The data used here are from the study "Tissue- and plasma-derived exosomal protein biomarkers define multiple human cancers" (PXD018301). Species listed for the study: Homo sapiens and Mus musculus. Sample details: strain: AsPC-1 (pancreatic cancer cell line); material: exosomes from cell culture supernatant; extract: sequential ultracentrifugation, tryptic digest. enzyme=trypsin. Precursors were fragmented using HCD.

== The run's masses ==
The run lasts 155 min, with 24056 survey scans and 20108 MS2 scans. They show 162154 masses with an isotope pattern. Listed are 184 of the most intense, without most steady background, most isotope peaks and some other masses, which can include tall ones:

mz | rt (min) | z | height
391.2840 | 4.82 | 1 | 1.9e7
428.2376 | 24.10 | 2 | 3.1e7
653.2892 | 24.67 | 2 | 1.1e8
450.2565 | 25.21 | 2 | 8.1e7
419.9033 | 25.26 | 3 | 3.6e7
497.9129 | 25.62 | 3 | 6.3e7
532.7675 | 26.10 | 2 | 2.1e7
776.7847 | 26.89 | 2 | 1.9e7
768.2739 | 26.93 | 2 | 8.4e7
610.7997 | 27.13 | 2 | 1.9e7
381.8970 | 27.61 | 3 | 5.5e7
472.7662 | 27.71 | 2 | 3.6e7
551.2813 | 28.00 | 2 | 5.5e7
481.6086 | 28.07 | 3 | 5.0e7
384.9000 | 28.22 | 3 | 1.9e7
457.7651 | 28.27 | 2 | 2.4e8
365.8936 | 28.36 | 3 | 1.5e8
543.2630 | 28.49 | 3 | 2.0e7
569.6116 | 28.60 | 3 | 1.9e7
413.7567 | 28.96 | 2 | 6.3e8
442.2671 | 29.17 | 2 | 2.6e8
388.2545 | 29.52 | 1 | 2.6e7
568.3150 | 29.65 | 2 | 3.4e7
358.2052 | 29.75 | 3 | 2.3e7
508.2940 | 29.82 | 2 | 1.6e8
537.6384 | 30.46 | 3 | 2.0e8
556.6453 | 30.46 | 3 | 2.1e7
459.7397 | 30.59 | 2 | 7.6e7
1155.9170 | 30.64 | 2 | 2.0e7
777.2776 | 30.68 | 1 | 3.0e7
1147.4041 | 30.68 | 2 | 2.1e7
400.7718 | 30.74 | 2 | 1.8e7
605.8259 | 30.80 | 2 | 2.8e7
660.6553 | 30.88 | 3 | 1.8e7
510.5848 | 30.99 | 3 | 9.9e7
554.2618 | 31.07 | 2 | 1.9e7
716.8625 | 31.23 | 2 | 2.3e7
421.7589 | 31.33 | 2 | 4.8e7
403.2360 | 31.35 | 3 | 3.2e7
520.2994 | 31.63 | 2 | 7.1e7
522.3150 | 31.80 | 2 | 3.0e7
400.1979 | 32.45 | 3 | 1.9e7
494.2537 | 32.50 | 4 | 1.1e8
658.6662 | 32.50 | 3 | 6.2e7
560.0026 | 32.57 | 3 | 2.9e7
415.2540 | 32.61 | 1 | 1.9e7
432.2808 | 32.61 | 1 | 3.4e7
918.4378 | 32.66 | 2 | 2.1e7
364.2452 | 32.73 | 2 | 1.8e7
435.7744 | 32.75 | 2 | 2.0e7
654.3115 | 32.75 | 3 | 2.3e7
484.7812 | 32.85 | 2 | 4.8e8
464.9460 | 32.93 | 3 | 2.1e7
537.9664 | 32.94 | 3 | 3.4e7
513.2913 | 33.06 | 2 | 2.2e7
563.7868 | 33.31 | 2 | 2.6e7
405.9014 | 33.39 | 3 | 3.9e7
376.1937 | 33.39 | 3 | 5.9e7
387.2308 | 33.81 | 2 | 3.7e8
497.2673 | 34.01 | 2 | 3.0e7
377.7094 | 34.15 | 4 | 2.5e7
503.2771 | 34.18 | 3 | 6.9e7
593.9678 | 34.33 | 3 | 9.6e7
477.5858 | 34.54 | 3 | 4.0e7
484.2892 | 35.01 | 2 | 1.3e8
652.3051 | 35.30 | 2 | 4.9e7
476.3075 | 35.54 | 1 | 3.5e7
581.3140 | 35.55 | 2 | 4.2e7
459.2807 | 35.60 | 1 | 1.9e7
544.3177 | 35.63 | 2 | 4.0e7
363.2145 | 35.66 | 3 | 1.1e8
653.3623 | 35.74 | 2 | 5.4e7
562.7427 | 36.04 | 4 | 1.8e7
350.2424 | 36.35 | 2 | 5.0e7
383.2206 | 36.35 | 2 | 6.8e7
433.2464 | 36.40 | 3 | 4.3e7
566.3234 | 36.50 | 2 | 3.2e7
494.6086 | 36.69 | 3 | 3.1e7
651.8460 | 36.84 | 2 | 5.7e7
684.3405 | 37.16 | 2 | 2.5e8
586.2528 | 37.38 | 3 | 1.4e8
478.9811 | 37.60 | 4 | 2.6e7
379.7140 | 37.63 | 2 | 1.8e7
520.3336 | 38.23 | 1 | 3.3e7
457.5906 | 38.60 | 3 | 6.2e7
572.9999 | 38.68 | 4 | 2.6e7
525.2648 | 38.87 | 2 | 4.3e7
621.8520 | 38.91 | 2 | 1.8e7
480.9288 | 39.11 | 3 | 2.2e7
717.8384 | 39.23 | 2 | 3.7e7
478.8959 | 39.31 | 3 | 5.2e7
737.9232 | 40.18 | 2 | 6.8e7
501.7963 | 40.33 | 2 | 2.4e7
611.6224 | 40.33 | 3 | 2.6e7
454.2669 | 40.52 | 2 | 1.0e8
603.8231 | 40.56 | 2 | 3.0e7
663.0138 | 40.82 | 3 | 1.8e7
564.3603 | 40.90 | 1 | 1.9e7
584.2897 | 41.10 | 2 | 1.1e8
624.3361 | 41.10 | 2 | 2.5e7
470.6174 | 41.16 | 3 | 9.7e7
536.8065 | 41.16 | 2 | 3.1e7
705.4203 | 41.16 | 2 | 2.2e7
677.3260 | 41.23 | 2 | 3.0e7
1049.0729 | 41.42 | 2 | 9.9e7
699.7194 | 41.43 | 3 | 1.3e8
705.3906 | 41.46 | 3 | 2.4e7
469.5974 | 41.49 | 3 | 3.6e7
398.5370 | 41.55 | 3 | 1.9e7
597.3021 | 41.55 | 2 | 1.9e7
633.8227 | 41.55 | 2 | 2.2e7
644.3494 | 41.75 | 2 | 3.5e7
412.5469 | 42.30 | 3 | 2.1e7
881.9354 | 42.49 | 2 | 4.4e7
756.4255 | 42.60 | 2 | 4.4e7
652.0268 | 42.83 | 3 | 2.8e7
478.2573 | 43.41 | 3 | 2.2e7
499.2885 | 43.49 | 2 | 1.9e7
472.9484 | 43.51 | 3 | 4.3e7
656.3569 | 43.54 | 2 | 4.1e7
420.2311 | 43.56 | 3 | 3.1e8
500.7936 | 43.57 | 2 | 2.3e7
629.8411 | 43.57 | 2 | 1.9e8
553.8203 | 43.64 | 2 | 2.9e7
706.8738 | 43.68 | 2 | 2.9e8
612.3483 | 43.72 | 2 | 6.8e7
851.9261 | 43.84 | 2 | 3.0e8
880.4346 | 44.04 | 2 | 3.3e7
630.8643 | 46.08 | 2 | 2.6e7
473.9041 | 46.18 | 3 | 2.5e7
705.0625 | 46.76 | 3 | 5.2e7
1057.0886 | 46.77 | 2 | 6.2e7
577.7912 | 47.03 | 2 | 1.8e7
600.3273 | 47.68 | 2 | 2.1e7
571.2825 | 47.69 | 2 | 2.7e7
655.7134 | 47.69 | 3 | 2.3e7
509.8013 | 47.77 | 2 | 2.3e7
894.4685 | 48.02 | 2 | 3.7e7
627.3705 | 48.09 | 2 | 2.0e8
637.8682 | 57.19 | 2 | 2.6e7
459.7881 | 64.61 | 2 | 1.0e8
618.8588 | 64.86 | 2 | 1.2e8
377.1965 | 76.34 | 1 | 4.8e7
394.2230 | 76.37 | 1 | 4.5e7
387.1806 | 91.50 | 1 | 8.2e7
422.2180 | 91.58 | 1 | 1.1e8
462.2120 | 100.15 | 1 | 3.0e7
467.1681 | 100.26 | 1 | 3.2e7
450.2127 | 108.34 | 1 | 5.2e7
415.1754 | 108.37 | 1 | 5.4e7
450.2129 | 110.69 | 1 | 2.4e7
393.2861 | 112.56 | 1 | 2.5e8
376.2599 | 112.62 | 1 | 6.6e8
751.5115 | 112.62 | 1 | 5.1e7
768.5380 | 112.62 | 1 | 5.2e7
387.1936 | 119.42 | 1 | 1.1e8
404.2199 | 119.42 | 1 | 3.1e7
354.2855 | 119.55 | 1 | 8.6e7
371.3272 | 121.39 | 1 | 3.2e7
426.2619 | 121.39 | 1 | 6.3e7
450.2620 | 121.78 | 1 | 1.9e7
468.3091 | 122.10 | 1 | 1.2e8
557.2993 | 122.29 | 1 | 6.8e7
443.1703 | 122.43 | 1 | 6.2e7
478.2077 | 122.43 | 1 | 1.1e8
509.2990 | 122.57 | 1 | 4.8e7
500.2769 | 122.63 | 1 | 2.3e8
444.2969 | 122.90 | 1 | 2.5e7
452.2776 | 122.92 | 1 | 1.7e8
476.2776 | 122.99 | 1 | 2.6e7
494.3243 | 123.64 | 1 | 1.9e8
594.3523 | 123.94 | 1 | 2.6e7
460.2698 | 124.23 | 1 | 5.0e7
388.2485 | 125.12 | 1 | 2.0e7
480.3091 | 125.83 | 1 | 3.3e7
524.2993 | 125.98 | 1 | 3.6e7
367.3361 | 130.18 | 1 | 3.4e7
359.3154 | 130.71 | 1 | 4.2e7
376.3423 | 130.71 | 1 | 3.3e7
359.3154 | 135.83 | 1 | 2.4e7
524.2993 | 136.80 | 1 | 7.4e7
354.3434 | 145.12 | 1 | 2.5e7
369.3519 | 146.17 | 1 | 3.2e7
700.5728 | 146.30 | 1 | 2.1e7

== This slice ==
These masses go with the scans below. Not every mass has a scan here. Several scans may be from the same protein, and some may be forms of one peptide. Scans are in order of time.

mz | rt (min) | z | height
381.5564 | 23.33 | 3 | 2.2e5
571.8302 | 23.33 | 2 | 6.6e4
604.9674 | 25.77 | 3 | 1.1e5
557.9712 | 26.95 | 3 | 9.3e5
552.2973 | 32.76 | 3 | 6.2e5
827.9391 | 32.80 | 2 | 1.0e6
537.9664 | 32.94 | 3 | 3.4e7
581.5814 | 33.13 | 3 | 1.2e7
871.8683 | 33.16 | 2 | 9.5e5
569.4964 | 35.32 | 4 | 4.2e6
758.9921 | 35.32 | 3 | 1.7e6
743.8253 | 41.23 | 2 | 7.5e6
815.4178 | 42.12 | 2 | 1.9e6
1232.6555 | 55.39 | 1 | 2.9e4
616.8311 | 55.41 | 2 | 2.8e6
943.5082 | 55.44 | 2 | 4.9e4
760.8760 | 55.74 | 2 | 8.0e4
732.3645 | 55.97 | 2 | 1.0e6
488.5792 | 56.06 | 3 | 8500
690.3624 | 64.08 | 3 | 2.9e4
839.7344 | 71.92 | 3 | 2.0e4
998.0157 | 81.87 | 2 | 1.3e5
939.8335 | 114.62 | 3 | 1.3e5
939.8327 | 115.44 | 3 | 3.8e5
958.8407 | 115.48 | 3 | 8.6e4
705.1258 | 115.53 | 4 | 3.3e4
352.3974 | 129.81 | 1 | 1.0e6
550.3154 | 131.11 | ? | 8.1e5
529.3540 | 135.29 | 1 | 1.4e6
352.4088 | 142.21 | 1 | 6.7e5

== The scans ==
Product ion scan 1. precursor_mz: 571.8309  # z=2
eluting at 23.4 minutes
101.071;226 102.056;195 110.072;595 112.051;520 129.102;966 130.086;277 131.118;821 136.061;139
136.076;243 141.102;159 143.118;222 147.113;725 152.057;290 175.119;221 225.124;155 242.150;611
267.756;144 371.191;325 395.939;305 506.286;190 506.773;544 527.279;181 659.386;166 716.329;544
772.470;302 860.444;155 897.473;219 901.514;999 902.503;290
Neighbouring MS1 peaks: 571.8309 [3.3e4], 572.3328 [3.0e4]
Ions assigned:
y7: 901.514
y1-H2O: 129.102
y1: 147.113
b2: 242.150
y8-NH3²⁺: 506.773
b3: 371.191
y6: 772.470
y1-NH3: 130.086
Imm-Q: 101.071
b7: 897.473
Imm-E: 102.056
y8-H2O²⁺: 506.286
y5: 659.386
b2-NH3: 225.124
Candidate peptides:
#1 LQEIQREVK [fairly confident]
From: BAG family molecular chaperone regulator 5 (Bag5, Q8CI32, Mus musculus)

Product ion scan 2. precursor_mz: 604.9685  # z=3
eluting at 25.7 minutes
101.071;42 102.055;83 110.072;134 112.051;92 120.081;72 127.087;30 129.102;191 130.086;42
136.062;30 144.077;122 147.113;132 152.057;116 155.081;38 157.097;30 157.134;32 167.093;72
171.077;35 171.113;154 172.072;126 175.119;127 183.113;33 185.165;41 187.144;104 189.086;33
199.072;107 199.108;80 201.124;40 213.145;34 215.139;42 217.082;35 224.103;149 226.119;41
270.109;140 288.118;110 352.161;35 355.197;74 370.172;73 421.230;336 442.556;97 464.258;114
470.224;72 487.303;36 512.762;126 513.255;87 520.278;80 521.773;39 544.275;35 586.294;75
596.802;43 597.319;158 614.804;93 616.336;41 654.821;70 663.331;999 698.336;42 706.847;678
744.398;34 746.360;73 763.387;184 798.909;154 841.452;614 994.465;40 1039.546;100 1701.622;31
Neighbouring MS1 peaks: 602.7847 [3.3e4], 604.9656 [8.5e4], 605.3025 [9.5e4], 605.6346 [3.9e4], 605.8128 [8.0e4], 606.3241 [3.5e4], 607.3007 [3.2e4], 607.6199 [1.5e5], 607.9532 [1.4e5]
Ions assigned:
y12²⁺: 663.331
y13²⁺: 706.847
y14²⁺: 763.387
y15²⁺: 798.909
b3-H2O: 270.109
y1: 175.119
y9-H2O²⁺: 512.762
y8²⁺: 464.258
b3: 288.118
b2-H2O: 199.072
y11²⁺: 614.804
y9-NH3²⁺: 513.255
a1: 102.055
y10²⁺: 586.294
int. LSPG: 355.197
int. GPQS: 370.172
b5-H2O: 470.224
y13-NH3²⁺: 698.336
Imm-Q: 101.071
int. PQ: 226.119
int. LS: 201.124
y9²⁺: 521.773
int. PG: 155.081
b2: 217.082
a2: 189.086
int. LS-H2O: 183.113
int. PG-CO: 127.087
Candidate peptides:
#1 ESALSPGEDVQRGPQSR [confident]
From: Procollagen C-endopeptidase enhancer 1 (Pcolce, Q61398, Mus musculus)

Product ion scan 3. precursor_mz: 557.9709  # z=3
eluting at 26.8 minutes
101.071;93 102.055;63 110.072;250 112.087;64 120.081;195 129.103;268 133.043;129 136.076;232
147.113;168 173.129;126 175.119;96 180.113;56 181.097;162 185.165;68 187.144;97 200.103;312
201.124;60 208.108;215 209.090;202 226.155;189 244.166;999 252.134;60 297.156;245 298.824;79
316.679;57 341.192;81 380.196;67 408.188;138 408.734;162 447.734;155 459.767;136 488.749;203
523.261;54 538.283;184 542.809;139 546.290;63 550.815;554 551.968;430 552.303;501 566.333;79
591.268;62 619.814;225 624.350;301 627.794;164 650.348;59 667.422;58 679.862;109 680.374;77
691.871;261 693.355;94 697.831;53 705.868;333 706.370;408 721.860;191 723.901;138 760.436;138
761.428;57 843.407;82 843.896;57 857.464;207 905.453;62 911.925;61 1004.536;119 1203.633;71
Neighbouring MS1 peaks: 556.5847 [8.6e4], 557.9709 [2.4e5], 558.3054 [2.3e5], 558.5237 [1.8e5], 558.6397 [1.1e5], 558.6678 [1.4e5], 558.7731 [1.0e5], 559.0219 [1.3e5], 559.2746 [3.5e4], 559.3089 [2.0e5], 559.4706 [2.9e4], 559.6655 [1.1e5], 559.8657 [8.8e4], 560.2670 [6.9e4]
Ions assigned:
y2: 244.166
y10²⁺: 550.815
precursor-H2O³⁺ isotope: 552.303
precursor-H2O³⁺: 551.968
b13-H2O²⁺ isotope: 706.370
b13-H2O²⁺: 705.868
int. AQ: 200.103
y11²⁺: 624.350
y1-H2O: 129.103
b3: 297.156
b2-H2O: 208.108
b2-NH3: 209.090
Imm-F: 120.081
y2-H2O: 226.155
y1: 147.113
b8-H2O²⁺: 447.734
y13²⁺: 723.901
b4-NH3: 408.188
y7: 760.436
y12-NH3²⁺: 679.862
a1: 101.071
int. PSR: 341.192
y5: 566.333
b11: 1203.633
Imm-R-NH3: 112.087
Candidate peptides:
#1 QPAQFPSRPPPPQPK [confident]
From: Disintegrin and metalloproteinase domain-containing protein 9 (Adam9, Q61072, Mus musculus)

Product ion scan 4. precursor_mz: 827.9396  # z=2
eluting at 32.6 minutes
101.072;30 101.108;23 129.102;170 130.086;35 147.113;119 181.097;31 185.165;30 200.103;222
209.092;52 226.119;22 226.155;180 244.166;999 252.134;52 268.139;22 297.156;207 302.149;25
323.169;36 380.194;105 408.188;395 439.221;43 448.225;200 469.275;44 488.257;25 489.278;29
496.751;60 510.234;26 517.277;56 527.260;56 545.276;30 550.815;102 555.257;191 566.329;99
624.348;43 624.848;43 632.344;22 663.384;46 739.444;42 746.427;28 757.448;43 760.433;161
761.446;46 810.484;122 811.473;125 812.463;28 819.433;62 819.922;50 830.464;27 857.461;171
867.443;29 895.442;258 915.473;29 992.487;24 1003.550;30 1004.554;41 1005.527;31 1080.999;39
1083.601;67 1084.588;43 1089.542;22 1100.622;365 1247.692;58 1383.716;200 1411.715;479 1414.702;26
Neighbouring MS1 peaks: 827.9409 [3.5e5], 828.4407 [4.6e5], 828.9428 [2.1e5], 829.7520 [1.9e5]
Relative to scan 3, this peptide measures about 17.03 Da lighter. Shared peaks include that scan's y1, y2, y5, y7, y10²⁺ and y11²⁺.
Ions assigned:
y2: 244.166
b13: 1411.715
b4: 408.188
y10: 1100.622
b8: 895.442
int. AQ: 200.103
int. PAQ: 297.156
a13: 1383.716
b8²⁺: 448.225
b5: 555.257
y2-H2O: 226.155
y1-H2O: 129.102
y7: 760.433
y1: 147.113
a4: 380.194
y10²⁺: 550.815
y5: 566.329
y10-NH3: 1083.601
precursor-NH3²⁺: 819.433
b9²⁺: 496.751
y11: 1247.692
a5: 527.260
int. PPPPQ: 517.277
a3: 252.134
b2: 209.092
y6: 663.384
y4: 469.275
b8-H2O²⁺: 439.221
y11²⁺ isotope: 624.848
y11²⁺: 624.348
int. PPQ: 323.169
y1-NH3: 130.086
a2: 181.097
Imm-Q: 101.072
b10²⁺: 545.276
a8: 867.443
b9: 992.487
Imm-K: 101.108
int. PQ: 226.119
b10: 1089.542
Candidate peptides:
#1 (-17.03)-QPAQFPSRPPPPQPK [confident]
From: Disintegrin and metalloproteinase domain-containing protein 9 (Adam9, Q61072, Mus musculus)

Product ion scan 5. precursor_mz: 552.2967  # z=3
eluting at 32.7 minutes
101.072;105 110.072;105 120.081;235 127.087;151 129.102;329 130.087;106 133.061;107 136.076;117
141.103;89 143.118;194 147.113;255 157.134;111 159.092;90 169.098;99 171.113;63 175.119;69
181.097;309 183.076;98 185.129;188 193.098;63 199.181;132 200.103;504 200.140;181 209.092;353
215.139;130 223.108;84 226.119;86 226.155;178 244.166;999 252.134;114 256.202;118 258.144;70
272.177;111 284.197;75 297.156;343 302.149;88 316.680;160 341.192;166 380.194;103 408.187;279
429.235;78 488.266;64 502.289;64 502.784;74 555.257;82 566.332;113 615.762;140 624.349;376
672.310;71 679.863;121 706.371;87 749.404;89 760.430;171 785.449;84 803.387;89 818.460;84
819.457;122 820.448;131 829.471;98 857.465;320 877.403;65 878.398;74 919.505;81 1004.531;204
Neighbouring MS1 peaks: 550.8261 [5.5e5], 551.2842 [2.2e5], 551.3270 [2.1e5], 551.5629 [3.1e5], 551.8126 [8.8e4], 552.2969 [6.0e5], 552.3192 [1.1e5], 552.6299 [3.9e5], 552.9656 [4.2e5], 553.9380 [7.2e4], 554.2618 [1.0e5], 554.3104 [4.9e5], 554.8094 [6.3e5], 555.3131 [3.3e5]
The same neutral mass as scan 4, in a different charge state and at about the same time. Recurring here: scan 4's b2, b4, b5, y1, y2, y5, y7 and y11²⁺.
Ions assigned:
y2: 244.166
y11²⁺: 624.349
b2: 209.092
int. PAQ: 297.156
y1-H2O: 129.102
a2: 181.097
b4: 408.187
y1: 147.113
Imm-F: 120.081
y2-H2O: 226.155
y7: 760.430
int. PSR: 341.192
y12-NH3²⁺: 679.863
a3: 252.134
y5: 566.332
y1-NH3: 130.087
Imm-Q: 101.072
a4: 380.194
b5: 555.257
int. FPSR: 488.266
y9²⁺: 502.289
Candidate peptides:
#1 (-17.03)-QPAQFPSRPPPPQPK [confident]
From: Disintegrin and metalloproteinase domain-containing protein 9 (Adam9, Q61072, Mus musculus)

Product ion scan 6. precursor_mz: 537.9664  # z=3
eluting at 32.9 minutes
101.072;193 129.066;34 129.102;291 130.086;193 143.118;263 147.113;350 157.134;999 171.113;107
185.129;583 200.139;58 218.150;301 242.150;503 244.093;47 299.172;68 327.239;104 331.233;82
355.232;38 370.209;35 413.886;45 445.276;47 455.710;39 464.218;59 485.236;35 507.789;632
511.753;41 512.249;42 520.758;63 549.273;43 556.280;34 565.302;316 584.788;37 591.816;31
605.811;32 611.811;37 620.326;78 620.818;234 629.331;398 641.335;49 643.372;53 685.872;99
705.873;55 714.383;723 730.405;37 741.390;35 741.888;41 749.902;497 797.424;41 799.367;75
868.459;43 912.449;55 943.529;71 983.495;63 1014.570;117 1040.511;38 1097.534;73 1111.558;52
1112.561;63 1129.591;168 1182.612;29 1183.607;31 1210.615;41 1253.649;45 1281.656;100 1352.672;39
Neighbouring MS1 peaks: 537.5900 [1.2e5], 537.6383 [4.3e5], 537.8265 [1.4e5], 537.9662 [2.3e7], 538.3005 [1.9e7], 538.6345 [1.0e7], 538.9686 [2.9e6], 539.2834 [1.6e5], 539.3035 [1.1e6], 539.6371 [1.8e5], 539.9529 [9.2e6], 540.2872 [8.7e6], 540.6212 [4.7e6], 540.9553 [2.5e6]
Ions assigned:
b3: 242.150
y15²⁺: 749.902
y1: 147.113
y2: 218.150
y1-H2O: 129.102
a2: 143.118
y1-NH3: 130.086
b2: 171.113
b13: 1281.656
y13²⁺: 685.872
y3: 331.233
y2-H2O: 200.139
b13²⁺: 641.335
a13: 1253.649
y15-NH3²⁺ isotope: 741.888
b12: 1210.615
y15-NH3²⁺: 741.390
b12²⁺: 605.811
a12 isotope: 1183.607
a12: 1182.612
Candidate peptides:
#1 LGAMQ(+0.98)AHLAGKMALAK [tentative]
From: Forkhead box protein P3 (Foxp3, Q99JB6, Mus musculus), if the peptide is right

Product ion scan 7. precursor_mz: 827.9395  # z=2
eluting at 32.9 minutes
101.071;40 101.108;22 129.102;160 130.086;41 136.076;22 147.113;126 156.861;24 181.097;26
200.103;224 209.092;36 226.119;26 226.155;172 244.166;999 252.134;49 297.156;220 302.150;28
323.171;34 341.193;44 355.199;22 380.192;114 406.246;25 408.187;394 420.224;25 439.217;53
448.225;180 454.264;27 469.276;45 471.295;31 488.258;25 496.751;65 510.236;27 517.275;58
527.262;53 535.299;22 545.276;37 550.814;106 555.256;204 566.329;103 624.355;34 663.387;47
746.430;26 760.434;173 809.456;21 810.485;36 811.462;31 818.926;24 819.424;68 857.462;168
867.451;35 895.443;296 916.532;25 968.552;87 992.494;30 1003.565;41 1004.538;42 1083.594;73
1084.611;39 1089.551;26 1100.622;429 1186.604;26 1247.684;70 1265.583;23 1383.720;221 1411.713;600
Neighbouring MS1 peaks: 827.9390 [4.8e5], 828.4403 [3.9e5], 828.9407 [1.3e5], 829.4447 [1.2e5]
The same precursor as scan 4 and at about the same time. Shared peaks include scan 4's y4, y5, y6, y7, y10, y10²⁺, y11 and y11²⁺.
Ions assigned:
y2: 244.166
b13: 1411.713
y10: 1100.622
b4: 408.187
b8: 895.443
int. AQ: 200.103
a13: 1383.720
int. PAQ: 297.156
b5: 555.256
b8²⁺: 448.225
y7: 760.434
y2-H2O: 226.155
y1-H2O: 129.102
y1: 147.113
a4: 380.192
y10²⁺: 550.814
y5: 566.329
y10-NH3: 1083.594
y11: 1247.684
precursor-NH3²⁺: 819.424
b9²⁺: 496.751
int. PPPPQ: 517.275
b8-H2O²⁺: 439.217
a5: 527.262
a3: 252.134
y6: 663.387
y4: 469.276
int. PSR: 341.193
y1-NH3: 130.086
y9: 1003.565
Imm-Q: 101.071
b10²⁺: 545.276
b2: 209.092
a8: 867.451
y11²⁺: 624.355
int. PPQ: 323.171
b9: 992.494
int. PQ: 226.119
a2: 181.097
b10: 1089.551
b11: 1186.604
y8: 916.532
int. PPPQ: 420.224
int. FPSR: 488.258
precursor-H2O²⁺: 818.926
y3-NH3: 355.199
Imm-K: 101.108
int. PSRPP: 535.299
Candidate peptides:
#1 (-17.03)-QPAQFPSRPPPPQPK [confident]
From: Disintegrin and metalloproteinase domain-containing protein 9 (Adam9, Q61072, Mus musculus)

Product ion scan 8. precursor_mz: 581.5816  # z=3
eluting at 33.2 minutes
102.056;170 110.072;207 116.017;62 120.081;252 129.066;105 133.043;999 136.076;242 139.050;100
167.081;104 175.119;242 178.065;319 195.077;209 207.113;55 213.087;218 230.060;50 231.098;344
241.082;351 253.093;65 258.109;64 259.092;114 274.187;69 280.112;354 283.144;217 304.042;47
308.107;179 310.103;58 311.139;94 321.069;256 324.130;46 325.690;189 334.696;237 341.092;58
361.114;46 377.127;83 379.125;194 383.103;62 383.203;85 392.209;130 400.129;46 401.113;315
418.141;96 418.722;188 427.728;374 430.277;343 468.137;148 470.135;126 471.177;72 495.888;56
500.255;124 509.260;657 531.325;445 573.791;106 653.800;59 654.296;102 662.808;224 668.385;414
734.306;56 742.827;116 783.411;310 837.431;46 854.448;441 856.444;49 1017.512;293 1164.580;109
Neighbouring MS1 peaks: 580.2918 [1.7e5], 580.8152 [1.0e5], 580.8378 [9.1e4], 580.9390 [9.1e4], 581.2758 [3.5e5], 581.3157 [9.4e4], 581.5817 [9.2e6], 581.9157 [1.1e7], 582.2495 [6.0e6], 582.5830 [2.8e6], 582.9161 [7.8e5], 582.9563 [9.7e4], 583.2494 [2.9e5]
Ions assigned:
Imm-C(cam): 133.043
y9²⁺: 509.260
y5: 531.325
y8: 854.448
y6: 668.385
y8²⁺: 427.728
int. C(+57.02)F-CO: 280.112
b2-H2O: 241.082
a2: 231.098
y4: 430.277
b3-H2O: 401.113
y7: 783.411
y9: 1017.512
int. C(+57.02)C(+57.02): 321.069
Imm-F: 120.081
Imm-Y: 136.076
y1: 175.119
y6²⁺: 334.696
y11²⁺: 662.808
int. FY-CO: 283.144
Imm-H: 110.072
y6-H2O²⁺: 325.690
y8-H2O²⁺: 418.722
int. C(+57.02)F: 308.107
a1: 102.056
int. C(+57.02)C(+57.02)F: 468.137
y7²⁺: 392.209
y9-H2O²⁺: 500.255
y12²⁺: 742.827
b2: 259.092
y10: 1164.580
y10-H2O²⁺: 573.791
y11-NH3²⁺: 654.296
int. FY: 311.139
y7-H2O²⁺: 383.203
y2: 274.187
int. DH: 253.093
y11-H2O²⁺: 653.800
y12-NH3²⁺: 734.306
int. ADH: 324.130
Candidate peptides:
#1 EEC(+57.02)C(+57.02)FYADHTGVVR [confident]
From: MLV-related proviral Env polyprotein (P10404, Mus musculus)

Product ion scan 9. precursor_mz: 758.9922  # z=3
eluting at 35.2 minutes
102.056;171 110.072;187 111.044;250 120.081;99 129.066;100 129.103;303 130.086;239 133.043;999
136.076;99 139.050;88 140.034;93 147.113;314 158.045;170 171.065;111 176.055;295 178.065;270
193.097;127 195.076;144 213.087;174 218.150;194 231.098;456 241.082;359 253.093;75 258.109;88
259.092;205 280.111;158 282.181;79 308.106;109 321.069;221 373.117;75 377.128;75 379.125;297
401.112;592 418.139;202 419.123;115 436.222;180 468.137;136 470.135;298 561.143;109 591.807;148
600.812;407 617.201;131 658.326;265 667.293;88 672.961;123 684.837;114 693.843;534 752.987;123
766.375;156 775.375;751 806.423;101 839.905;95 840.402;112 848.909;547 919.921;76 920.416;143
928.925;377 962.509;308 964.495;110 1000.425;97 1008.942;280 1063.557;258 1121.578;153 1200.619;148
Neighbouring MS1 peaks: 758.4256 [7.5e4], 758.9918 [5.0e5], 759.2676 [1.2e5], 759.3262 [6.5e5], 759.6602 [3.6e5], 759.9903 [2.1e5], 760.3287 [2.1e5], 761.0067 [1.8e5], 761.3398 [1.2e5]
Relative to scan 8, this peptide measures about 532.23 Da heavier. Shared peaks include scan 8's b2. Moved by the same mass, divided by the ion's charge: that scan's y2 to 806.423 (y7 here), y4 to 962.509 (y9 here), y5 to 1063.557 (y10 here), y6 to 1200.619 (y11 here), y6²⁺ to 600.812 (y11²⁺ here).
Ions assigned:
Imm-C(cam): 133.043
y14²⁺: 775.375
b3-H2O: 401.112
y15²⁺: 848.909
y13²⁺: 693.843
a2: 231.098
y11²⁺: 600.812
y16²⁺: 928.925
b2-H2O: 241.082
y1: 147.113
y9: 962.509
y1-H2O: 129.103
y17²⁺: 1008.942
y12²⁺: 658.326
y10: 1063.557
y1-NH3: 130.086
int. C(+57.02)C(+57.02): 321.069
b2: 259.092
y2: 218.150
Imm-H: 110.072
y4: 436.222
a1: 102.056
int. C(+57.02)F-CO: 280.111
y14-H2O²⁺: 766.375
y11-H2O²⁺: 591.807
y11: 1200.619
y16-NH3²⁺: 920.416
int. C(+57.02)C(+57.02)F: 468.137
y17³⁺: 672.961
precursor-H2O³⁺: 752.987
b3: 419.123
y13-H2O²⁺: 684.837
y15-NH3²⁺: 840.402
b4-H2O: 561.143
int. C(+57.02)F: 308.106
y7: 806.423
Imm-Y: 136.076
Imm-F: 120.081
y17-NH3²⁺: 1000.425
y15-H2O²⁺: 839.905
y16-H2O²⁺: 919.921
int. DH: 253.093
Candidate peptides:
#1 EEC(+57.02)C(+57.02)FYADHTGVVRDSMAK [confident]
From: MLV-related proviral Env polyprotein (P10404, Mus musculus)

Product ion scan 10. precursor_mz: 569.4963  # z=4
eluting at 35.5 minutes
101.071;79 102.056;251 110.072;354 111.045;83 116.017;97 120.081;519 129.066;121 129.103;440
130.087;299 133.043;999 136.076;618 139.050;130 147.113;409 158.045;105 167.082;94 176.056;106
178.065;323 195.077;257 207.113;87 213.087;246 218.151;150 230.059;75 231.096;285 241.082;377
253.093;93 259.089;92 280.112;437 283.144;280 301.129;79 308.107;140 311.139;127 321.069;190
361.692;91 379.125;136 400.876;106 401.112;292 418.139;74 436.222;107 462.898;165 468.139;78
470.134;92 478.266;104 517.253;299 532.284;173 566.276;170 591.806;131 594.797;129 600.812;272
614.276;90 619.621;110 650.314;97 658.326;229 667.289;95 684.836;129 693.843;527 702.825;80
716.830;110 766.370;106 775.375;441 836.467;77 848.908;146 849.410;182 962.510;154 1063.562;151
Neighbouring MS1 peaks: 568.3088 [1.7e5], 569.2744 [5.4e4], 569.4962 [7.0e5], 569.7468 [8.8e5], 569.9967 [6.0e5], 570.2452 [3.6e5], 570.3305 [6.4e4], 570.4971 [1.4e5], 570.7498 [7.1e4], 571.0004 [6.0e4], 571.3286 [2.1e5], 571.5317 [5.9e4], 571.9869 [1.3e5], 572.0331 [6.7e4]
Same neutral mass as scan 9, at another charge and at about the same time. Recurring here: that scan's y4, y9, y10, y11²⁺, y12²⁺, y13²⁺, y14²⁺ and y15²⁺.
Ions assigned:
Imm-C(cam): 133.043
Imm-Y: 136.076
y13²⁺: 693.843
Imm-F: 120.081
y14²⁺: 775.375
y1-H2O: 129.103
int. C(+57.02)F-CO: 280.112
y1: 147.113
b2-H2O: 241.082
Imm-H: 110.072
y14³⁺: 517.253
y1-NH3: 130.087
b3-H2O: 401.112
a2: 231.096
int. FY-CO: 283.144
y11²⁺: 600.812
a1: 102.056
y12²⁺: 658.326
int. C(+57.02)C(+57.02): 321.069
y15²⁺ isotope: 849.410
y10²⁺: 532.284
y15³⁺: 566.276
y13³⁺: 462.898
y9: 962.510
y10: 1063.562
y2: 218.151
y15²⁺: 848.908
int. C(+57.02)F: 308.107
y11-H2O²⁺: 591.806
y13-H2O²⁺: 684.836
int. FY: 311.139
y16³⁺: 619.621
y4: 436.222
y14-H2O²⁺: 766.370
y11³⁺: 400.876
int. DH: 253.093
int. C(+57.02)C(+57.02)F: 468.139
Candidate peptides:
#1 EEC(+57.02)C(+57.02)FYADHTGVVRDSMAK [confident]
From: MLV-related proviral Env polyprotein (P10404, Mus musculus)

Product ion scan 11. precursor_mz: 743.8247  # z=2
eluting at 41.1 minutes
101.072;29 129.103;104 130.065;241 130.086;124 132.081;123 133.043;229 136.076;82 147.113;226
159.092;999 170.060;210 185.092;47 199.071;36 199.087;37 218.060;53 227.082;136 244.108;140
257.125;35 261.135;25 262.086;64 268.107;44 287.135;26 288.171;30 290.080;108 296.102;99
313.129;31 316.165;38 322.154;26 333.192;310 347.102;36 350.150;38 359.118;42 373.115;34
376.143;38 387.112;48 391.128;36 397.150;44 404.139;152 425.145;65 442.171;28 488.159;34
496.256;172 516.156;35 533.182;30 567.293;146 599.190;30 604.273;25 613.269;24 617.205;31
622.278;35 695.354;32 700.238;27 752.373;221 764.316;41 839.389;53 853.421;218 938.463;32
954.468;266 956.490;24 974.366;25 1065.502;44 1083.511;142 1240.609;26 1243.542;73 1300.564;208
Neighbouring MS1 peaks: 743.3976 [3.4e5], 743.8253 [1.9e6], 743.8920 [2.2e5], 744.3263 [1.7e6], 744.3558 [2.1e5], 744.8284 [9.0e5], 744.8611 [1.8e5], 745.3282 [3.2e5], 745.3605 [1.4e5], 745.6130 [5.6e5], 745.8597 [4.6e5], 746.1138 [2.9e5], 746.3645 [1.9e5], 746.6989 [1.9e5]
Ions assigned:
Imm-W: 159.092
y2: 333.192
y8: 954.468
Imm-C(cam): 133.043
y1: 147.113
y6: 752.373
y7: 853.421
y11: 1300.564
y3: 496.256
b3: 404.139
y4: 567.293
y9: 1083.511
b2: 244.108
y1-NH3: 130.086
int. C(+57.02)E: 290.080
y1-H2O: 129.103
Imm-Y: 136.076
y10: 1243.542
int. C(+57.02)E-CO: 262.086
int. GC(+57.02): 218.060
y9-H2O: 1065.502
int. YW: 350.150
y2-NH3: 316.165
a3: 376.143
int. GC(+57.02)E: 347.102
int. C(+57.02)ET: 391.128
int. GQA: 257.125
y10²⁺: 622.278
int. C(+57.02)ET-H2O: 373.115
y5: 695.354
b4: 533.182
Imm-Q: 101.072
int. TGQ: 287.135
int. YW-CO: 322.154
b9-NH3: 974.366
y10-H2O²⁺: 613.269
Candidate peptides:
#1 WGC(+57.02)ETTGQAYWK [confident]
From: MLV-related proviral Env polyprotein (P10404, Mus musculus)

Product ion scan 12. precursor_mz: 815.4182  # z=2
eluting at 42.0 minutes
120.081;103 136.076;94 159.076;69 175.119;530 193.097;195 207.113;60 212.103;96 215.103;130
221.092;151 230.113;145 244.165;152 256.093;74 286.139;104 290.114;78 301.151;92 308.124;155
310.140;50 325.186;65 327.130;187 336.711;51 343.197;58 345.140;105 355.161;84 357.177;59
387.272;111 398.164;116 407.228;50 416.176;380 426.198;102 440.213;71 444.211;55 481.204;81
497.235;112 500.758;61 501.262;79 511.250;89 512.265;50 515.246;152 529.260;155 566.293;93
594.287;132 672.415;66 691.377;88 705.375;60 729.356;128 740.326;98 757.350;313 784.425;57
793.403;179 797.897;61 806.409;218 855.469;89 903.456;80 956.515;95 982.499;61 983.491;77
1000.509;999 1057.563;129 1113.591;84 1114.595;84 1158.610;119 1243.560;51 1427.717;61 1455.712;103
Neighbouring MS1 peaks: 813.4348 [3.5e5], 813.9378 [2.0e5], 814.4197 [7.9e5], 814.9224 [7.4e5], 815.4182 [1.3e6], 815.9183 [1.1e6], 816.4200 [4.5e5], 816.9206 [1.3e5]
Ions assigned: -
Candidate peptides: none found

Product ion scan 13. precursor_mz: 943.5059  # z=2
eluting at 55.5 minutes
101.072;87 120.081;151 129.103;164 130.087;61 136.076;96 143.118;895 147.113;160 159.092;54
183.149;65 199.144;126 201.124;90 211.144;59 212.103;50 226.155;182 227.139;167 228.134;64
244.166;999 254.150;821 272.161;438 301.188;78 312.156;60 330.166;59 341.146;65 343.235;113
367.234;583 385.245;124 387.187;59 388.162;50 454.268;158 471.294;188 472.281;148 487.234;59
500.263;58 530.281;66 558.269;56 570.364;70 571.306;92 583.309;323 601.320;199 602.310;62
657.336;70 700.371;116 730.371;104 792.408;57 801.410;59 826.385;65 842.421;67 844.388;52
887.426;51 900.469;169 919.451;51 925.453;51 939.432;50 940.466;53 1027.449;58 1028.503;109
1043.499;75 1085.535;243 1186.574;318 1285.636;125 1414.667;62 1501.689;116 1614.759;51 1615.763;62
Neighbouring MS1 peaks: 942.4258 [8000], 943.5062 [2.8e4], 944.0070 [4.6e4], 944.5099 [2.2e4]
Ions assigned:
y2: 244.166
a1: 143.118
b2-H2O: 254.150
b3-H2O: 367.234
b2: 272.161
b5-H2O: 583.309
b5: 601.320
y5: 471.294
y2-H2O: 226.155
y2-NH3: 227.139
y1-H2O: 129.103
y1: 147.113
b4-H2O: 454.268
b4: 472.281
b3: 385.245
y3: 343.235
int. LS: 201.124
Imm-Q: 101.072
y6: 570.364
int. VGA: 228.134
y1-NH3: 130.087
int. LSE-H2O: 312.156
int. LSE: 330.166
int. EVTG: 387.187
Candidate peptides:
#1 (+57.02)-LTLSEVTGQGLC(+57.02)VGAVPK [leaning]
From: MLV-related proviral Env polyprotein (P10404, Mus musculus), if the peptide is right

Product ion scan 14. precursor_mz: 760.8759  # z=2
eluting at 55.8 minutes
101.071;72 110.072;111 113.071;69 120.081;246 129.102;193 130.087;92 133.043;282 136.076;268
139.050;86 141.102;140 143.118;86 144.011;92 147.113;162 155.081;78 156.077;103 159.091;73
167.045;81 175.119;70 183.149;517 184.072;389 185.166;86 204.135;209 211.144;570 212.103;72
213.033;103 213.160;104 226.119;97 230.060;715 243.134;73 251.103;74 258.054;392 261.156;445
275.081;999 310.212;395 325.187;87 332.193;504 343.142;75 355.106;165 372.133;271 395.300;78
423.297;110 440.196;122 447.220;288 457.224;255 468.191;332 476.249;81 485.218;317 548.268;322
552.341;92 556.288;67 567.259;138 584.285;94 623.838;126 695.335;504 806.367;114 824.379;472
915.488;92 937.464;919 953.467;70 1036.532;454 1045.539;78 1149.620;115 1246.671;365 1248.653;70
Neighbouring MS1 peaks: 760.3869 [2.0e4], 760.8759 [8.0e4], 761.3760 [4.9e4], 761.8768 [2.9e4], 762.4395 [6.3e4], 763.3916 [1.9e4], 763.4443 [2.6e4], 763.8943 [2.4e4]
Ions assigned: -
Candidate peptides: unassigned

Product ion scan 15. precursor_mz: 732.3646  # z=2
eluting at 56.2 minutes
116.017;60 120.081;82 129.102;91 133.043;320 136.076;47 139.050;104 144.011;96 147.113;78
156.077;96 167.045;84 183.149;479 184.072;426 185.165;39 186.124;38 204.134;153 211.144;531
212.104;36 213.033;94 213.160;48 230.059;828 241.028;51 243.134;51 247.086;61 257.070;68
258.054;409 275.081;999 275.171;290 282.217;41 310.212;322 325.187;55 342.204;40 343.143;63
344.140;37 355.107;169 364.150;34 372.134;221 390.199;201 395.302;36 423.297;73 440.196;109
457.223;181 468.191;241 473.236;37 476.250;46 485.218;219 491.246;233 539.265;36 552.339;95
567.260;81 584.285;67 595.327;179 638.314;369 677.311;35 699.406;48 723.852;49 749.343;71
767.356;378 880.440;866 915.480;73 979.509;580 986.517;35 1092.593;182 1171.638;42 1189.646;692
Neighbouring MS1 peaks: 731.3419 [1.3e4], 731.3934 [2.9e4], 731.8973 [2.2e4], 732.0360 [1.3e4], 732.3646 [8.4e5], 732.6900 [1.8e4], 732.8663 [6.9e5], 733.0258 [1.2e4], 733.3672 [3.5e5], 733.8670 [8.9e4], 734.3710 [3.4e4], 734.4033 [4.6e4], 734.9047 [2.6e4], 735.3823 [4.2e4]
Ions assigned:
b2: 275.081
y8: 880.440
y11: 1189.646
y9: 979.509
int. PL: 211.144
int. PL-CO: 183.149
b2-NH3: 258.054
y7: 767.356
y6: 638.314
int. PLV: 310.212
a1: 133.043
y3: 275.171
b4-NH3: 468.191
y5: 491.246
b3: 372.134
b4: 485.218
y4: 390.199
y10: 1092.593
a4: 457.223
y11²⁺: 595.327
b3-NH3: 355.107
y2: 204.134
int. PLVLE: 552.339
y1-H2O: 129.102
Imm-F: 120.081
b5-NH3: 567.260
y1: 147.113
int. PLVL: 423.297
y7-H2O: 749.343
b2-H2O: 257.070
b5: 584.285
a2: 247.086
int. NPL: 325.187
int. LE: 243.134
precursor-NH3²⁺: 723.852
int. PLVLEF: 699.406
int. LV: 213.160
y11-H2O: 1171.638
int. VLE: 342.204
int. LV-CO: 185.165
y2-H2O: 186.124
y5-H2O: 473.236
a3: 344.140
int. NP: 212.104
int. FTD: 364.150
Candidate peptides:
#1 C(+57.02)NPLVLEFTDAGK [confident]
From: MLV-related proviral Env polyprotein (P10404, Mus musculus)

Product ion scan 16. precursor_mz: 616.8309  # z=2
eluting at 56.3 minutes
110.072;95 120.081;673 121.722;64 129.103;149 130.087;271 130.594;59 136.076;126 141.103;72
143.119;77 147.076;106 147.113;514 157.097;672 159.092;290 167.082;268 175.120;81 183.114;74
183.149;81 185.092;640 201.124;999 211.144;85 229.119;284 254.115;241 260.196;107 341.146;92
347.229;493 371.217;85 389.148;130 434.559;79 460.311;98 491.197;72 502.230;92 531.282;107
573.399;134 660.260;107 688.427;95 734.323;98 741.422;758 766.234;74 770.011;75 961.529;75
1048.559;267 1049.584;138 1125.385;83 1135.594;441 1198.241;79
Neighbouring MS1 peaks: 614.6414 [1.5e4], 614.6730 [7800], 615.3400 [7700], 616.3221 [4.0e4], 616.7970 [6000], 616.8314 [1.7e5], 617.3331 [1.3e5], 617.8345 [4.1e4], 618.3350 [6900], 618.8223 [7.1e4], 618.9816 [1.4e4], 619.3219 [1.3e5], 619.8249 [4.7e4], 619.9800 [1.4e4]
Ions assigned:
int. IS: 201.124
a2: 157.097
b2: 185.092
y1: 147.113
y3: 347.229
y10: 1135.594
Imm-W: 159.092
int. DL: 229.119
y1-NH3: 130.087
b2-H2O: 167.082
y9: 1048.559
b3-H2O: 254.115
y1-H2O: 129.103
y5: 573.399
b6: 660.260
y2: 260.196
y4: 460.311
y6: 688.427
b4-H2O: 341.146
int. SWDL: 502.230
y8: 961.529
int. IS-H2O: 183.114
Candidate peptides:
#1 PSSSWDLISLK [confident]
From: MLV-related proviral Env polyprotein (P10404, Mus musculus)

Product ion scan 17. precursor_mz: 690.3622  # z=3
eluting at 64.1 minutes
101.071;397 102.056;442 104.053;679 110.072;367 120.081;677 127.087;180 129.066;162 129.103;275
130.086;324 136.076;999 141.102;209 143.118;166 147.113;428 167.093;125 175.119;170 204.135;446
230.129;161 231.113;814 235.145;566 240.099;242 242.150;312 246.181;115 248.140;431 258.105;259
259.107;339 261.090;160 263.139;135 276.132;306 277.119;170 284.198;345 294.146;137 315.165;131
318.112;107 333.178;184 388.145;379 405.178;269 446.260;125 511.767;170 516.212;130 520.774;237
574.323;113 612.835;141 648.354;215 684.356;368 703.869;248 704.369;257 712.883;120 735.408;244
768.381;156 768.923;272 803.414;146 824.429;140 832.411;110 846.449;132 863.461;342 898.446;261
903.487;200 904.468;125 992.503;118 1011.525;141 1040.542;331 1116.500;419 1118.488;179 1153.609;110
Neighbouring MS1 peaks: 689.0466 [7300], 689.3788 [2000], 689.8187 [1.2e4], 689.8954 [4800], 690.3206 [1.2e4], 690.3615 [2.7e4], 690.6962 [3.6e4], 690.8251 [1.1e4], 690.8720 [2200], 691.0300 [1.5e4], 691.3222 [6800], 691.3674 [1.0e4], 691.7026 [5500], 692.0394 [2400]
Ions assigned:
Imm-F: 120.081
Imm-E: 102.056
a2: 248.140
y1: 147.113
a1: 101.071
precursor-H2O³⁺: 684.356
Imm-H: 110.072
b2-NH3: 259.107
y9: 1040.542
y1-NH3: 130.086
int. QL: 242.150
b2: 276.132
y1-H2O: 129.103
y14²⁺: 768.923
b3: 405.178
b8-H2O: 898.446
y13-NH3²⁺ isotope: 704.369
y13-NH3²⁺: 703.869
y9²⁺: 520.774
y12²⁺: 648.354
y8: 903.487
y2: 333.178
y9-H2O²⁺: 511.767
int. FE: 277.119
int. GA: 129.066
b14-NH3²⁺: 768.381
b15-H2O²⁺: 803.414
y11²⁺: 612.835
b9-H2O: 1011.525
y2-H2O: 315.165
b4-NH3: 516.212
y2²⁺: 167.093
y3: 446.260
y5: 574.323
Candidate peptides:
#1 QFEQLQAAIHTDLGALE(+57.02)K [leaning]
From: MLV-related proviral Env polyprotein (P10404, Mus musculus), if the peptide is right

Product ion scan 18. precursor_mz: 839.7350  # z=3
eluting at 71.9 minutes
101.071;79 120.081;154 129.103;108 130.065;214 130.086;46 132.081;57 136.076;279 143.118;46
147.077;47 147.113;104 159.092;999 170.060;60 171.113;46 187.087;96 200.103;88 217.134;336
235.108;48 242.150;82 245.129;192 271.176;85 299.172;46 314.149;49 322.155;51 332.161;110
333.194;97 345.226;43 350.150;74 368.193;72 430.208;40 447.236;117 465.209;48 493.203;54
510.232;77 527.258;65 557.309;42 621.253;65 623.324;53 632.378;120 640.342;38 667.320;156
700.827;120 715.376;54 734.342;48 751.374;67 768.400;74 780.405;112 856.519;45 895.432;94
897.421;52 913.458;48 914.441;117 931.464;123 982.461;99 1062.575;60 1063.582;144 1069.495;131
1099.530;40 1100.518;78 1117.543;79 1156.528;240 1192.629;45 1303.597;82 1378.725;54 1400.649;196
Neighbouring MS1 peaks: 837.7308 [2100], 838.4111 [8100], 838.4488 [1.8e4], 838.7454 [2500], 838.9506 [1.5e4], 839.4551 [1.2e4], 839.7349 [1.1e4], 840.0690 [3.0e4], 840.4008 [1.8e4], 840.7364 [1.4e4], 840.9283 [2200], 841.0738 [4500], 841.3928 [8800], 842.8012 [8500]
Ions assigned: -
Candidate peptides: none found

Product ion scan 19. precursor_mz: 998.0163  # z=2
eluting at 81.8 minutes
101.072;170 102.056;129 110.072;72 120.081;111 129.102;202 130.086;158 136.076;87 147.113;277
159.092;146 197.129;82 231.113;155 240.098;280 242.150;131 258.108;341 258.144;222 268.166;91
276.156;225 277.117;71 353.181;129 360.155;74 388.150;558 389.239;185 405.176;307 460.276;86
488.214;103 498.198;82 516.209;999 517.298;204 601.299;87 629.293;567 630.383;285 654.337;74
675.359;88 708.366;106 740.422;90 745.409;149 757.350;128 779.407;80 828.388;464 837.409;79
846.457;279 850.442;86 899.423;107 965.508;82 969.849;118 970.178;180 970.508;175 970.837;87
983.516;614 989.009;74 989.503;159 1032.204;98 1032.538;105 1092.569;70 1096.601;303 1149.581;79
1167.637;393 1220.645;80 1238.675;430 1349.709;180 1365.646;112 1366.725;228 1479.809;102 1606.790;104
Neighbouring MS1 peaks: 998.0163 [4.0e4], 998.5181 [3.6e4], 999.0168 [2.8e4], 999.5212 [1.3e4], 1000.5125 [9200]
Ions assigned:
b4: 516.209
y9: 983.516
b5: 629.293
b3: 388.150
b7: 828.388
y12: 1238.675
y11: 1167.637
int. EQ: 258.108
int. FEQ: 405.176
y10: 1096.601
y6: 630.383
int. EQ-H2O: 240.098
y8: 846.457
y1: 147.113
y13: 1366.725
y2: 276.156
y2-H2O: 258.144
y5: 517.298
y1-H2O: 129.102
y3: 389.239
y13-NH3: 1349.709
Imm-Q: 101.072
precursor-NH3²⁺: 989.503
y1-NH3: 130.086
a2: 231.113
y7: 745.409
int. QL: 242.150
Imm-E: 102.056
b6: 757.350
b12: 1365.646
Imm-F: 120.081
b8: 899.423
b15: 1606.790
a4: 488.214
y14: 1479.809
y13-NH3²⁺: 675.359
a5: 601.299
y4: 460.276
y9-H2O: 965.508
b4-H2O: 498.198
a3: 360.155
precursor-H2O²⁺: 989.009
Imm-H: 110.072
int. FE: 277.117
Candidate peptides:
#1 (-17.03)-QFEQLQAAIHTDLGALEK [confident]
From: MLV-related proviral Env polyprotein (P10404, Mus musculus)

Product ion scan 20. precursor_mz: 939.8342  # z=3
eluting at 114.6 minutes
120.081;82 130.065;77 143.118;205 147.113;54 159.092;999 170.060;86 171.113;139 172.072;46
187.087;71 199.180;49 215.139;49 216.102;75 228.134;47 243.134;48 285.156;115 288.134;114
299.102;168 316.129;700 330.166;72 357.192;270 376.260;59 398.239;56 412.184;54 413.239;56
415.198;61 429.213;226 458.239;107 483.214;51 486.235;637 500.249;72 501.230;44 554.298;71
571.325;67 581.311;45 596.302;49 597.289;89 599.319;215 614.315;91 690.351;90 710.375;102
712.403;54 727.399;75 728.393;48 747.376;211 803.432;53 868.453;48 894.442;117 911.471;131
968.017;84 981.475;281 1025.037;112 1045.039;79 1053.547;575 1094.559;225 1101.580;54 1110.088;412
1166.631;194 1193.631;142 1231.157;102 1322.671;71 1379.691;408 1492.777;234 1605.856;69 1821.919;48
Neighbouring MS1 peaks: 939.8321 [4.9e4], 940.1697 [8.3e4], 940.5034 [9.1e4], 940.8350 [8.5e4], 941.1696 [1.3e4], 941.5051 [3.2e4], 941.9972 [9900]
Ions assigned:
Imm-W: 159.092
int. WE: 316.129
b4: 486.235
y20²⁺: 1053.547
y21²⁺: 1110.088
y13: 1379.691
y9: 981.475
b3: 357.192
y14: 1492.777
int. WEI: 429.213
y10: 1094.559
b5: 599.319
y7: 747.376
a2: 143.118
y22²⁺: 1166.631
y11: 1193.631
b2: 171.113
y17²⁺: 911.471
y8: 894.442
int. LGN: 285.156
int. WE-CO: 288.134
y19²⁺: 1025.037
a4: 458.239
y23²⁺: 1231.157
y6: 690.351
y18²⁺: 968.017
Imm-F: 120.081
y20-NH3²⁺: 1045.039
int. LSE: 330.166
y12: 1322.671
y15: 1605.856
a5: 571.325
int. VWE: 415.198
int. ILGN: 398.239
int. EILG: 413.239
b6: 712.403
y21-NH3²⁺: 1101.580
y1: 147.113
y15²⁺: 803.432
int. EI-CO: 215.139
y17: 1821.919
int. EI: 243.134
int. NL: 228.134
int. GN: 172.072
b5-H2O: 581.311
Candidate peptides:
#1 AVWEILGNLSEILGEVLSFGGNRTDK [confident]
From: BAG family molecular chaperone regulator 5 (Bag5, Q8CI32, Mus musculus)

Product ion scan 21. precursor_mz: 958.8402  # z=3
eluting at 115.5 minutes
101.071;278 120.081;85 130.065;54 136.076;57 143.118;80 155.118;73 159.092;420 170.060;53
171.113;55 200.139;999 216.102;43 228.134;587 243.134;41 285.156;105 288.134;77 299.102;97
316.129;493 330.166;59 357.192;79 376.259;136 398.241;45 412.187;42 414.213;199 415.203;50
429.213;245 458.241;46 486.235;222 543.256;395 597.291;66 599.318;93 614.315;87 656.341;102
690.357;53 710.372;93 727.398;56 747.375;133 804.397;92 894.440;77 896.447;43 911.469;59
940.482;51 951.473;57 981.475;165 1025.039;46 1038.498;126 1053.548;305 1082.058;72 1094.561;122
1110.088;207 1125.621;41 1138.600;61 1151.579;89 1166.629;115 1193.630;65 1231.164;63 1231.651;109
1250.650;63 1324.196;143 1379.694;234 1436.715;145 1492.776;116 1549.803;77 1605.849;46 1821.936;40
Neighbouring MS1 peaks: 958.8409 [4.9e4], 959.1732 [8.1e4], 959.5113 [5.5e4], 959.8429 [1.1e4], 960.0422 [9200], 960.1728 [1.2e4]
Relative to scan 20, this peptide measures about 57.02 Da heavier. Shared peaks include that scan's y15, y17, y17²⁺, y19²⁺, y20²⁺, y21²⁺, y22²⁺ and y23²⁺. Moved by the same mass: that scan's b2 to 228.134, b3 to 414.213, b4 to 543.256, b5 to 656.341.
Ions assigned:
a2: 200.139
b2: 228.134
int. WE: 316.129
Imm-W: 159.092
b4: 543.256
y20²⁺: 1053.548
a1: 101.071
int. WEI: 429.213
y13: 1379.694
y21²⁺: 1110.088
b3: 414.213
y9: 981.475
y24²⁺: 1324.196
y7: 747.375
y10: 1094.561
y14: 1492.776
y22²⁺: 1166.629
int. LGN: 285.156
b5: 656.341
Imm-F: 120.081
int. LG-CO: 143.118
y8: 894.440
int. WE-CO: 288.134
y11: 1193.630
y23²⁺: 1231.164
int. LSE: 330.166
y17²⁺: 911.469
int. LG: 171.113
y6: 690.357
b8: 940.482
y19²⁺: 1025.039
y15: 1605.849
int. ILGN: 398.241
int. EI: 243.134
y17: 1821.936
Candidate peptides:
#1 (+57.02)-AVWEILGNLSEILGEVLSFGGNRTDK [leaning]
From: BAG family molecular chaperone regulator 5 (Bag5, Q8CI32, Mus musculus), if the peptide is right

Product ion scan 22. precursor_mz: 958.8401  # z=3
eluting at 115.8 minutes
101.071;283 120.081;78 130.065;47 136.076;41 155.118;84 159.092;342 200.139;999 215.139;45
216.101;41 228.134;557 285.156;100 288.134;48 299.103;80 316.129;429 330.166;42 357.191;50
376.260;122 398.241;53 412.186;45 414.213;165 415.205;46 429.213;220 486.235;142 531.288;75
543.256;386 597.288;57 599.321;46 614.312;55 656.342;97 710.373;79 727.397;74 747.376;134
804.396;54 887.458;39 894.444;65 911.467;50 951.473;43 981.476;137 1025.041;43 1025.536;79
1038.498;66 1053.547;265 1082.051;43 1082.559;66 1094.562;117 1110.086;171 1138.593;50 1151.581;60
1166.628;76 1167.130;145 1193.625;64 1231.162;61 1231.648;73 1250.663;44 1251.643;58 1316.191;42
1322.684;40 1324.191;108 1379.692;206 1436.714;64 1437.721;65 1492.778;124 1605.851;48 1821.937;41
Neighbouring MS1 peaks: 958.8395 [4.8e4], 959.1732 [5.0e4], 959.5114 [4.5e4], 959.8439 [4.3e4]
Compared with scan 20, this peptide measures about 57.02 Da heavier. The peaks in common include that scan's y15, y17, y17²⁺, y19²⁺, y20²⁺, y21²⁺, y22²⁺ and y23²⁺. Shifted by that mass: that scan's b2 to 228.134, b3 to 414.213, b4 to 543.256, b5 to 656.342.
Ions assigned:
a2: 200.139
b2: 228.134
int. WE: 316.129
b4: 543.256
Imm-W: 159.092
a1: 101.071
y20²⁺: 1053.547
int. WEI: 429.213
y13: 1379.692
y21²⁺: 1110.086
b3: 414.213
y22²⁺ isotope: 1167.130
y9: 981.476
y7: 747.376
y14: 1492.778
y10: 1094.562
y24²⁺: 1324.191
int. LGN: 285.156
b5: 656.342
y19²⁺ isotope: 1025.536
Imm-F: 120.081
y22²⁺: 1166.628
y8: 894.444
y11: 1193.625
y23²⁺: 1231.162
b11-H2O: 1251.643
int. ILGN: 398.241
y17²⁺: 911.467
y15: 1605.851
int. WE-CO: 288.134
y19²⁺: 1025.041
int. LSE: 330.166
y17: 1821.937
y12: 1322.684
Candidate peptides:
#1 (+57.02)-AVWEILGNLSEILGEVLSFGGNRTDK [leaning]
From: BAG family molecular chaperone regulator 5 (Bag5, Q8CI32, Mus musculus), if the peptide is right

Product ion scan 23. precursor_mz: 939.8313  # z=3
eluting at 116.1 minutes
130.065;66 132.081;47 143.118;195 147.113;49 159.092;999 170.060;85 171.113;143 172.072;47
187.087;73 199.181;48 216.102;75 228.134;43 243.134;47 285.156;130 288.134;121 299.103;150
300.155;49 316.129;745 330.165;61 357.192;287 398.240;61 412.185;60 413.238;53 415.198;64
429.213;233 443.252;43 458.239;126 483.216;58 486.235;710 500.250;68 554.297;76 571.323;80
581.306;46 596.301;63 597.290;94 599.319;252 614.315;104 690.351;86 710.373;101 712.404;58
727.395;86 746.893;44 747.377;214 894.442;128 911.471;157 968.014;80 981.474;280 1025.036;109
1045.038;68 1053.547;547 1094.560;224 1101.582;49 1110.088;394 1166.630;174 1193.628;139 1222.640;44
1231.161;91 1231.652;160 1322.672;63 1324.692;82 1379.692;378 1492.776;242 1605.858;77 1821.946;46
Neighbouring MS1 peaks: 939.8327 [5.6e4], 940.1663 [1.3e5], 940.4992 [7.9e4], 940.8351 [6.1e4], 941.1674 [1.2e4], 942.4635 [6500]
Same precursor as scan 20, but 2 min later. Shared peaks include scan 20's y17, y17²⁺, y18²⁺, y19²⁺, y20²⁺, y21²⁺, y22²⁺ and y23²⁺.
Ions assigned:
Imm-W: 159.092
int. WE: 316.129
b4: 486.235
y20²⁺: 1053.547
y21²⁺: 1110.088
y13: 1379.692
b3: 357.192
y9: 981.474
b5: 599.319
y14: 1492.776
int. WEI: 429.213
y10: 1094.560
y7: 747.377
a2: 143.118
y22²⁺: 1166.630
y23²⁺ isotope: 1231.652
y17²⁺: 911.471
b2: 171.113
y11: 1193.628
int. LGN: 285.156
y8: 894.442
a4: 458.239
int. WE-CO: 288.134
y19²⁺: 1025.036
y23²⁺: 1231.161
y6: 690.351
a5: 571.323
y18²⁺: 968.014
y15: 1605.858
y20-NH3²⁺: 1045.038
int. VWE: 415.198
y12: 1322.672
int. LSE: 330.165
int. ILGN: 398.240
b6: 712.404
int. EILG: 413.238
y1: 147.113
int. LGE: 300.155
y21-NH3²⁺: 1101.582
int. EI: 243.134
int. GN: 172.072
b5-H2O: 581.306
y17: 1821.946
y14²⁺: 746.893
y23-NH3²⁺: 1222.640
int. LSEI: 443.252
int. NL: 228.134
Candidate peptides:
#1 AVWEILGNLSEILGEVLSFGGNRTDK [confident]
From: BAG family molecular chaperone regulator 5 (Bag5, Q8CI32, Mus musculus)

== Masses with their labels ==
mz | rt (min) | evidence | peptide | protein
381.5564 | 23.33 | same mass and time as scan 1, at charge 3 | LQEIQREVK | Bag5
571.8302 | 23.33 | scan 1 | LQEIQREVK | Bag5
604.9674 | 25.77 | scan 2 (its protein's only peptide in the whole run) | ESALSPGEDVQRGPQSR | Pcolce (rests on one peptide)
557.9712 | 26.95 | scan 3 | QPAQFPSRPPPPQPK | Adam9
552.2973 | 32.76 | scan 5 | (-17.03)-QPAQFPSRPPPPQPK | Adam9
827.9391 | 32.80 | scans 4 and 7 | (-17.03)-QPAQFPSRPPPPQPK | Adam9
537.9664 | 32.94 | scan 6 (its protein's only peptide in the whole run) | LGAMQ(+0.98)AHLAGKMALAK (only a guess) | Foxp3, if the peptide is right (rests on one peptide)
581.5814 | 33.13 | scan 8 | EEC(+57.02)C(+57.02)FYADHTGVVR | MLV-related proviral Env polyprotein (P10404)
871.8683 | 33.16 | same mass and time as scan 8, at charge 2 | EEC(+57.02)C(+57.02)FYADHTGVVR | MLV-related proviral Env polyprotein (P10404)
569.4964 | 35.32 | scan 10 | EEC(+57.02)C(+57.02)FYADHTGVVRDSMAK | MLV-related proviral Env polyprotein (P10404)
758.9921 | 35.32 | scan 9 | EEC(+57.02)C(+57.02)FYADHTGVVRDSMAK | MLV-related proviral Env polyprotein (P10404)
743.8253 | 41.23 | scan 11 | WGC(+57.02)ETTGQAYWK | MLV-related proviral Env polyprotein (P10404)
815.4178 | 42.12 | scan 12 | no label | -
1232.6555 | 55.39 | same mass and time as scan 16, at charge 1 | PSSSWDLISLK | MLV-related proviral Env polyprotein (P10404)
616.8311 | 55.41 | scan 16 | PSSSWDLISLK | MLV-related proviral Env polyprotein (P10404)
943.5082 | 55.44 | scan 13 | (+57.02)-LTLSEVTGQGLC(+57.02)VGAVPK (uncertain) | MLV-related proviral Env polyprotein (P10404), if the peptide is right
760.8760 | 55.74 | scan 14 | no label | -
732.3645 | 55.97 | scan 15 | C(+57.02)NPLVLEFTDAGK | MLV-related proviral Env polyprotein (P10404)
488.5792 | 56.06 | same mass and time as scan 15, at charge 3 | C(+57.02)NPLVLEFTDAGK | MLV-related proviral Env polyprotein (P10404)
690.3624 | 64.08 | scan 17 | QFEQLQAAIHTDLGALE(+57.02)K (uncertain) | MLV-related proviral Env polyprotein (P10404), if the peptide is right
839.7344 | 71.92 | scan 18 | no label | -
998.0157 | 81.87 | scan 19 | (-17.03)-QFEQLQAAIHTDLGALEK | MLV-related proviral Env polyprotein (P10404)
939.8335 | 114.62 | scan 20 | AVWEILGNLSEILGEVLSFGGNRTDK | Bag5
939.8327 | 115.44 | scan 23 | AVWEILGNLSEILGEVLSFGGNRTDK | Bag5
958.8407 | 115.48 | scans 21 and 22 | (+57.02)-AVWEILGNLSEILGEVLSFGGNRTDK (uncertain) | Bag5, if the peptide is right
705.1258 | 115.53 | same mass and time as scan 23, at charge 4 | AVWEILGNLSEILGEVLSFGGNRTDK | Bag5
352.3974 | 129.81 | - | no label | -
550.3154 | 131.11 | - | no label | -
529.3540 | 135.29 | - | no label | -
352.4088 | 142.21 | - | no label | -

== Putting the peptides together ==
- Scans 1, 20 and 23: 2 peptides of BAG family molecular chaperone regulator 5 (Bag5, Q8CI32, Mus musculus). These scans cover residues 13-21 and 368-393 of its 447 residues. Scans 21 and 22 may belong here too.
- Scans 8, 9, 10, 11, 15, 16 and 19: 6 peptides of MLV-related proviral Env polyprotein (P10404, Mus musculus). These scans cover residues 129-151, 181-193, 475-492 and 531-549 of its 641 residues. Scans 13 and 17 may belong here too.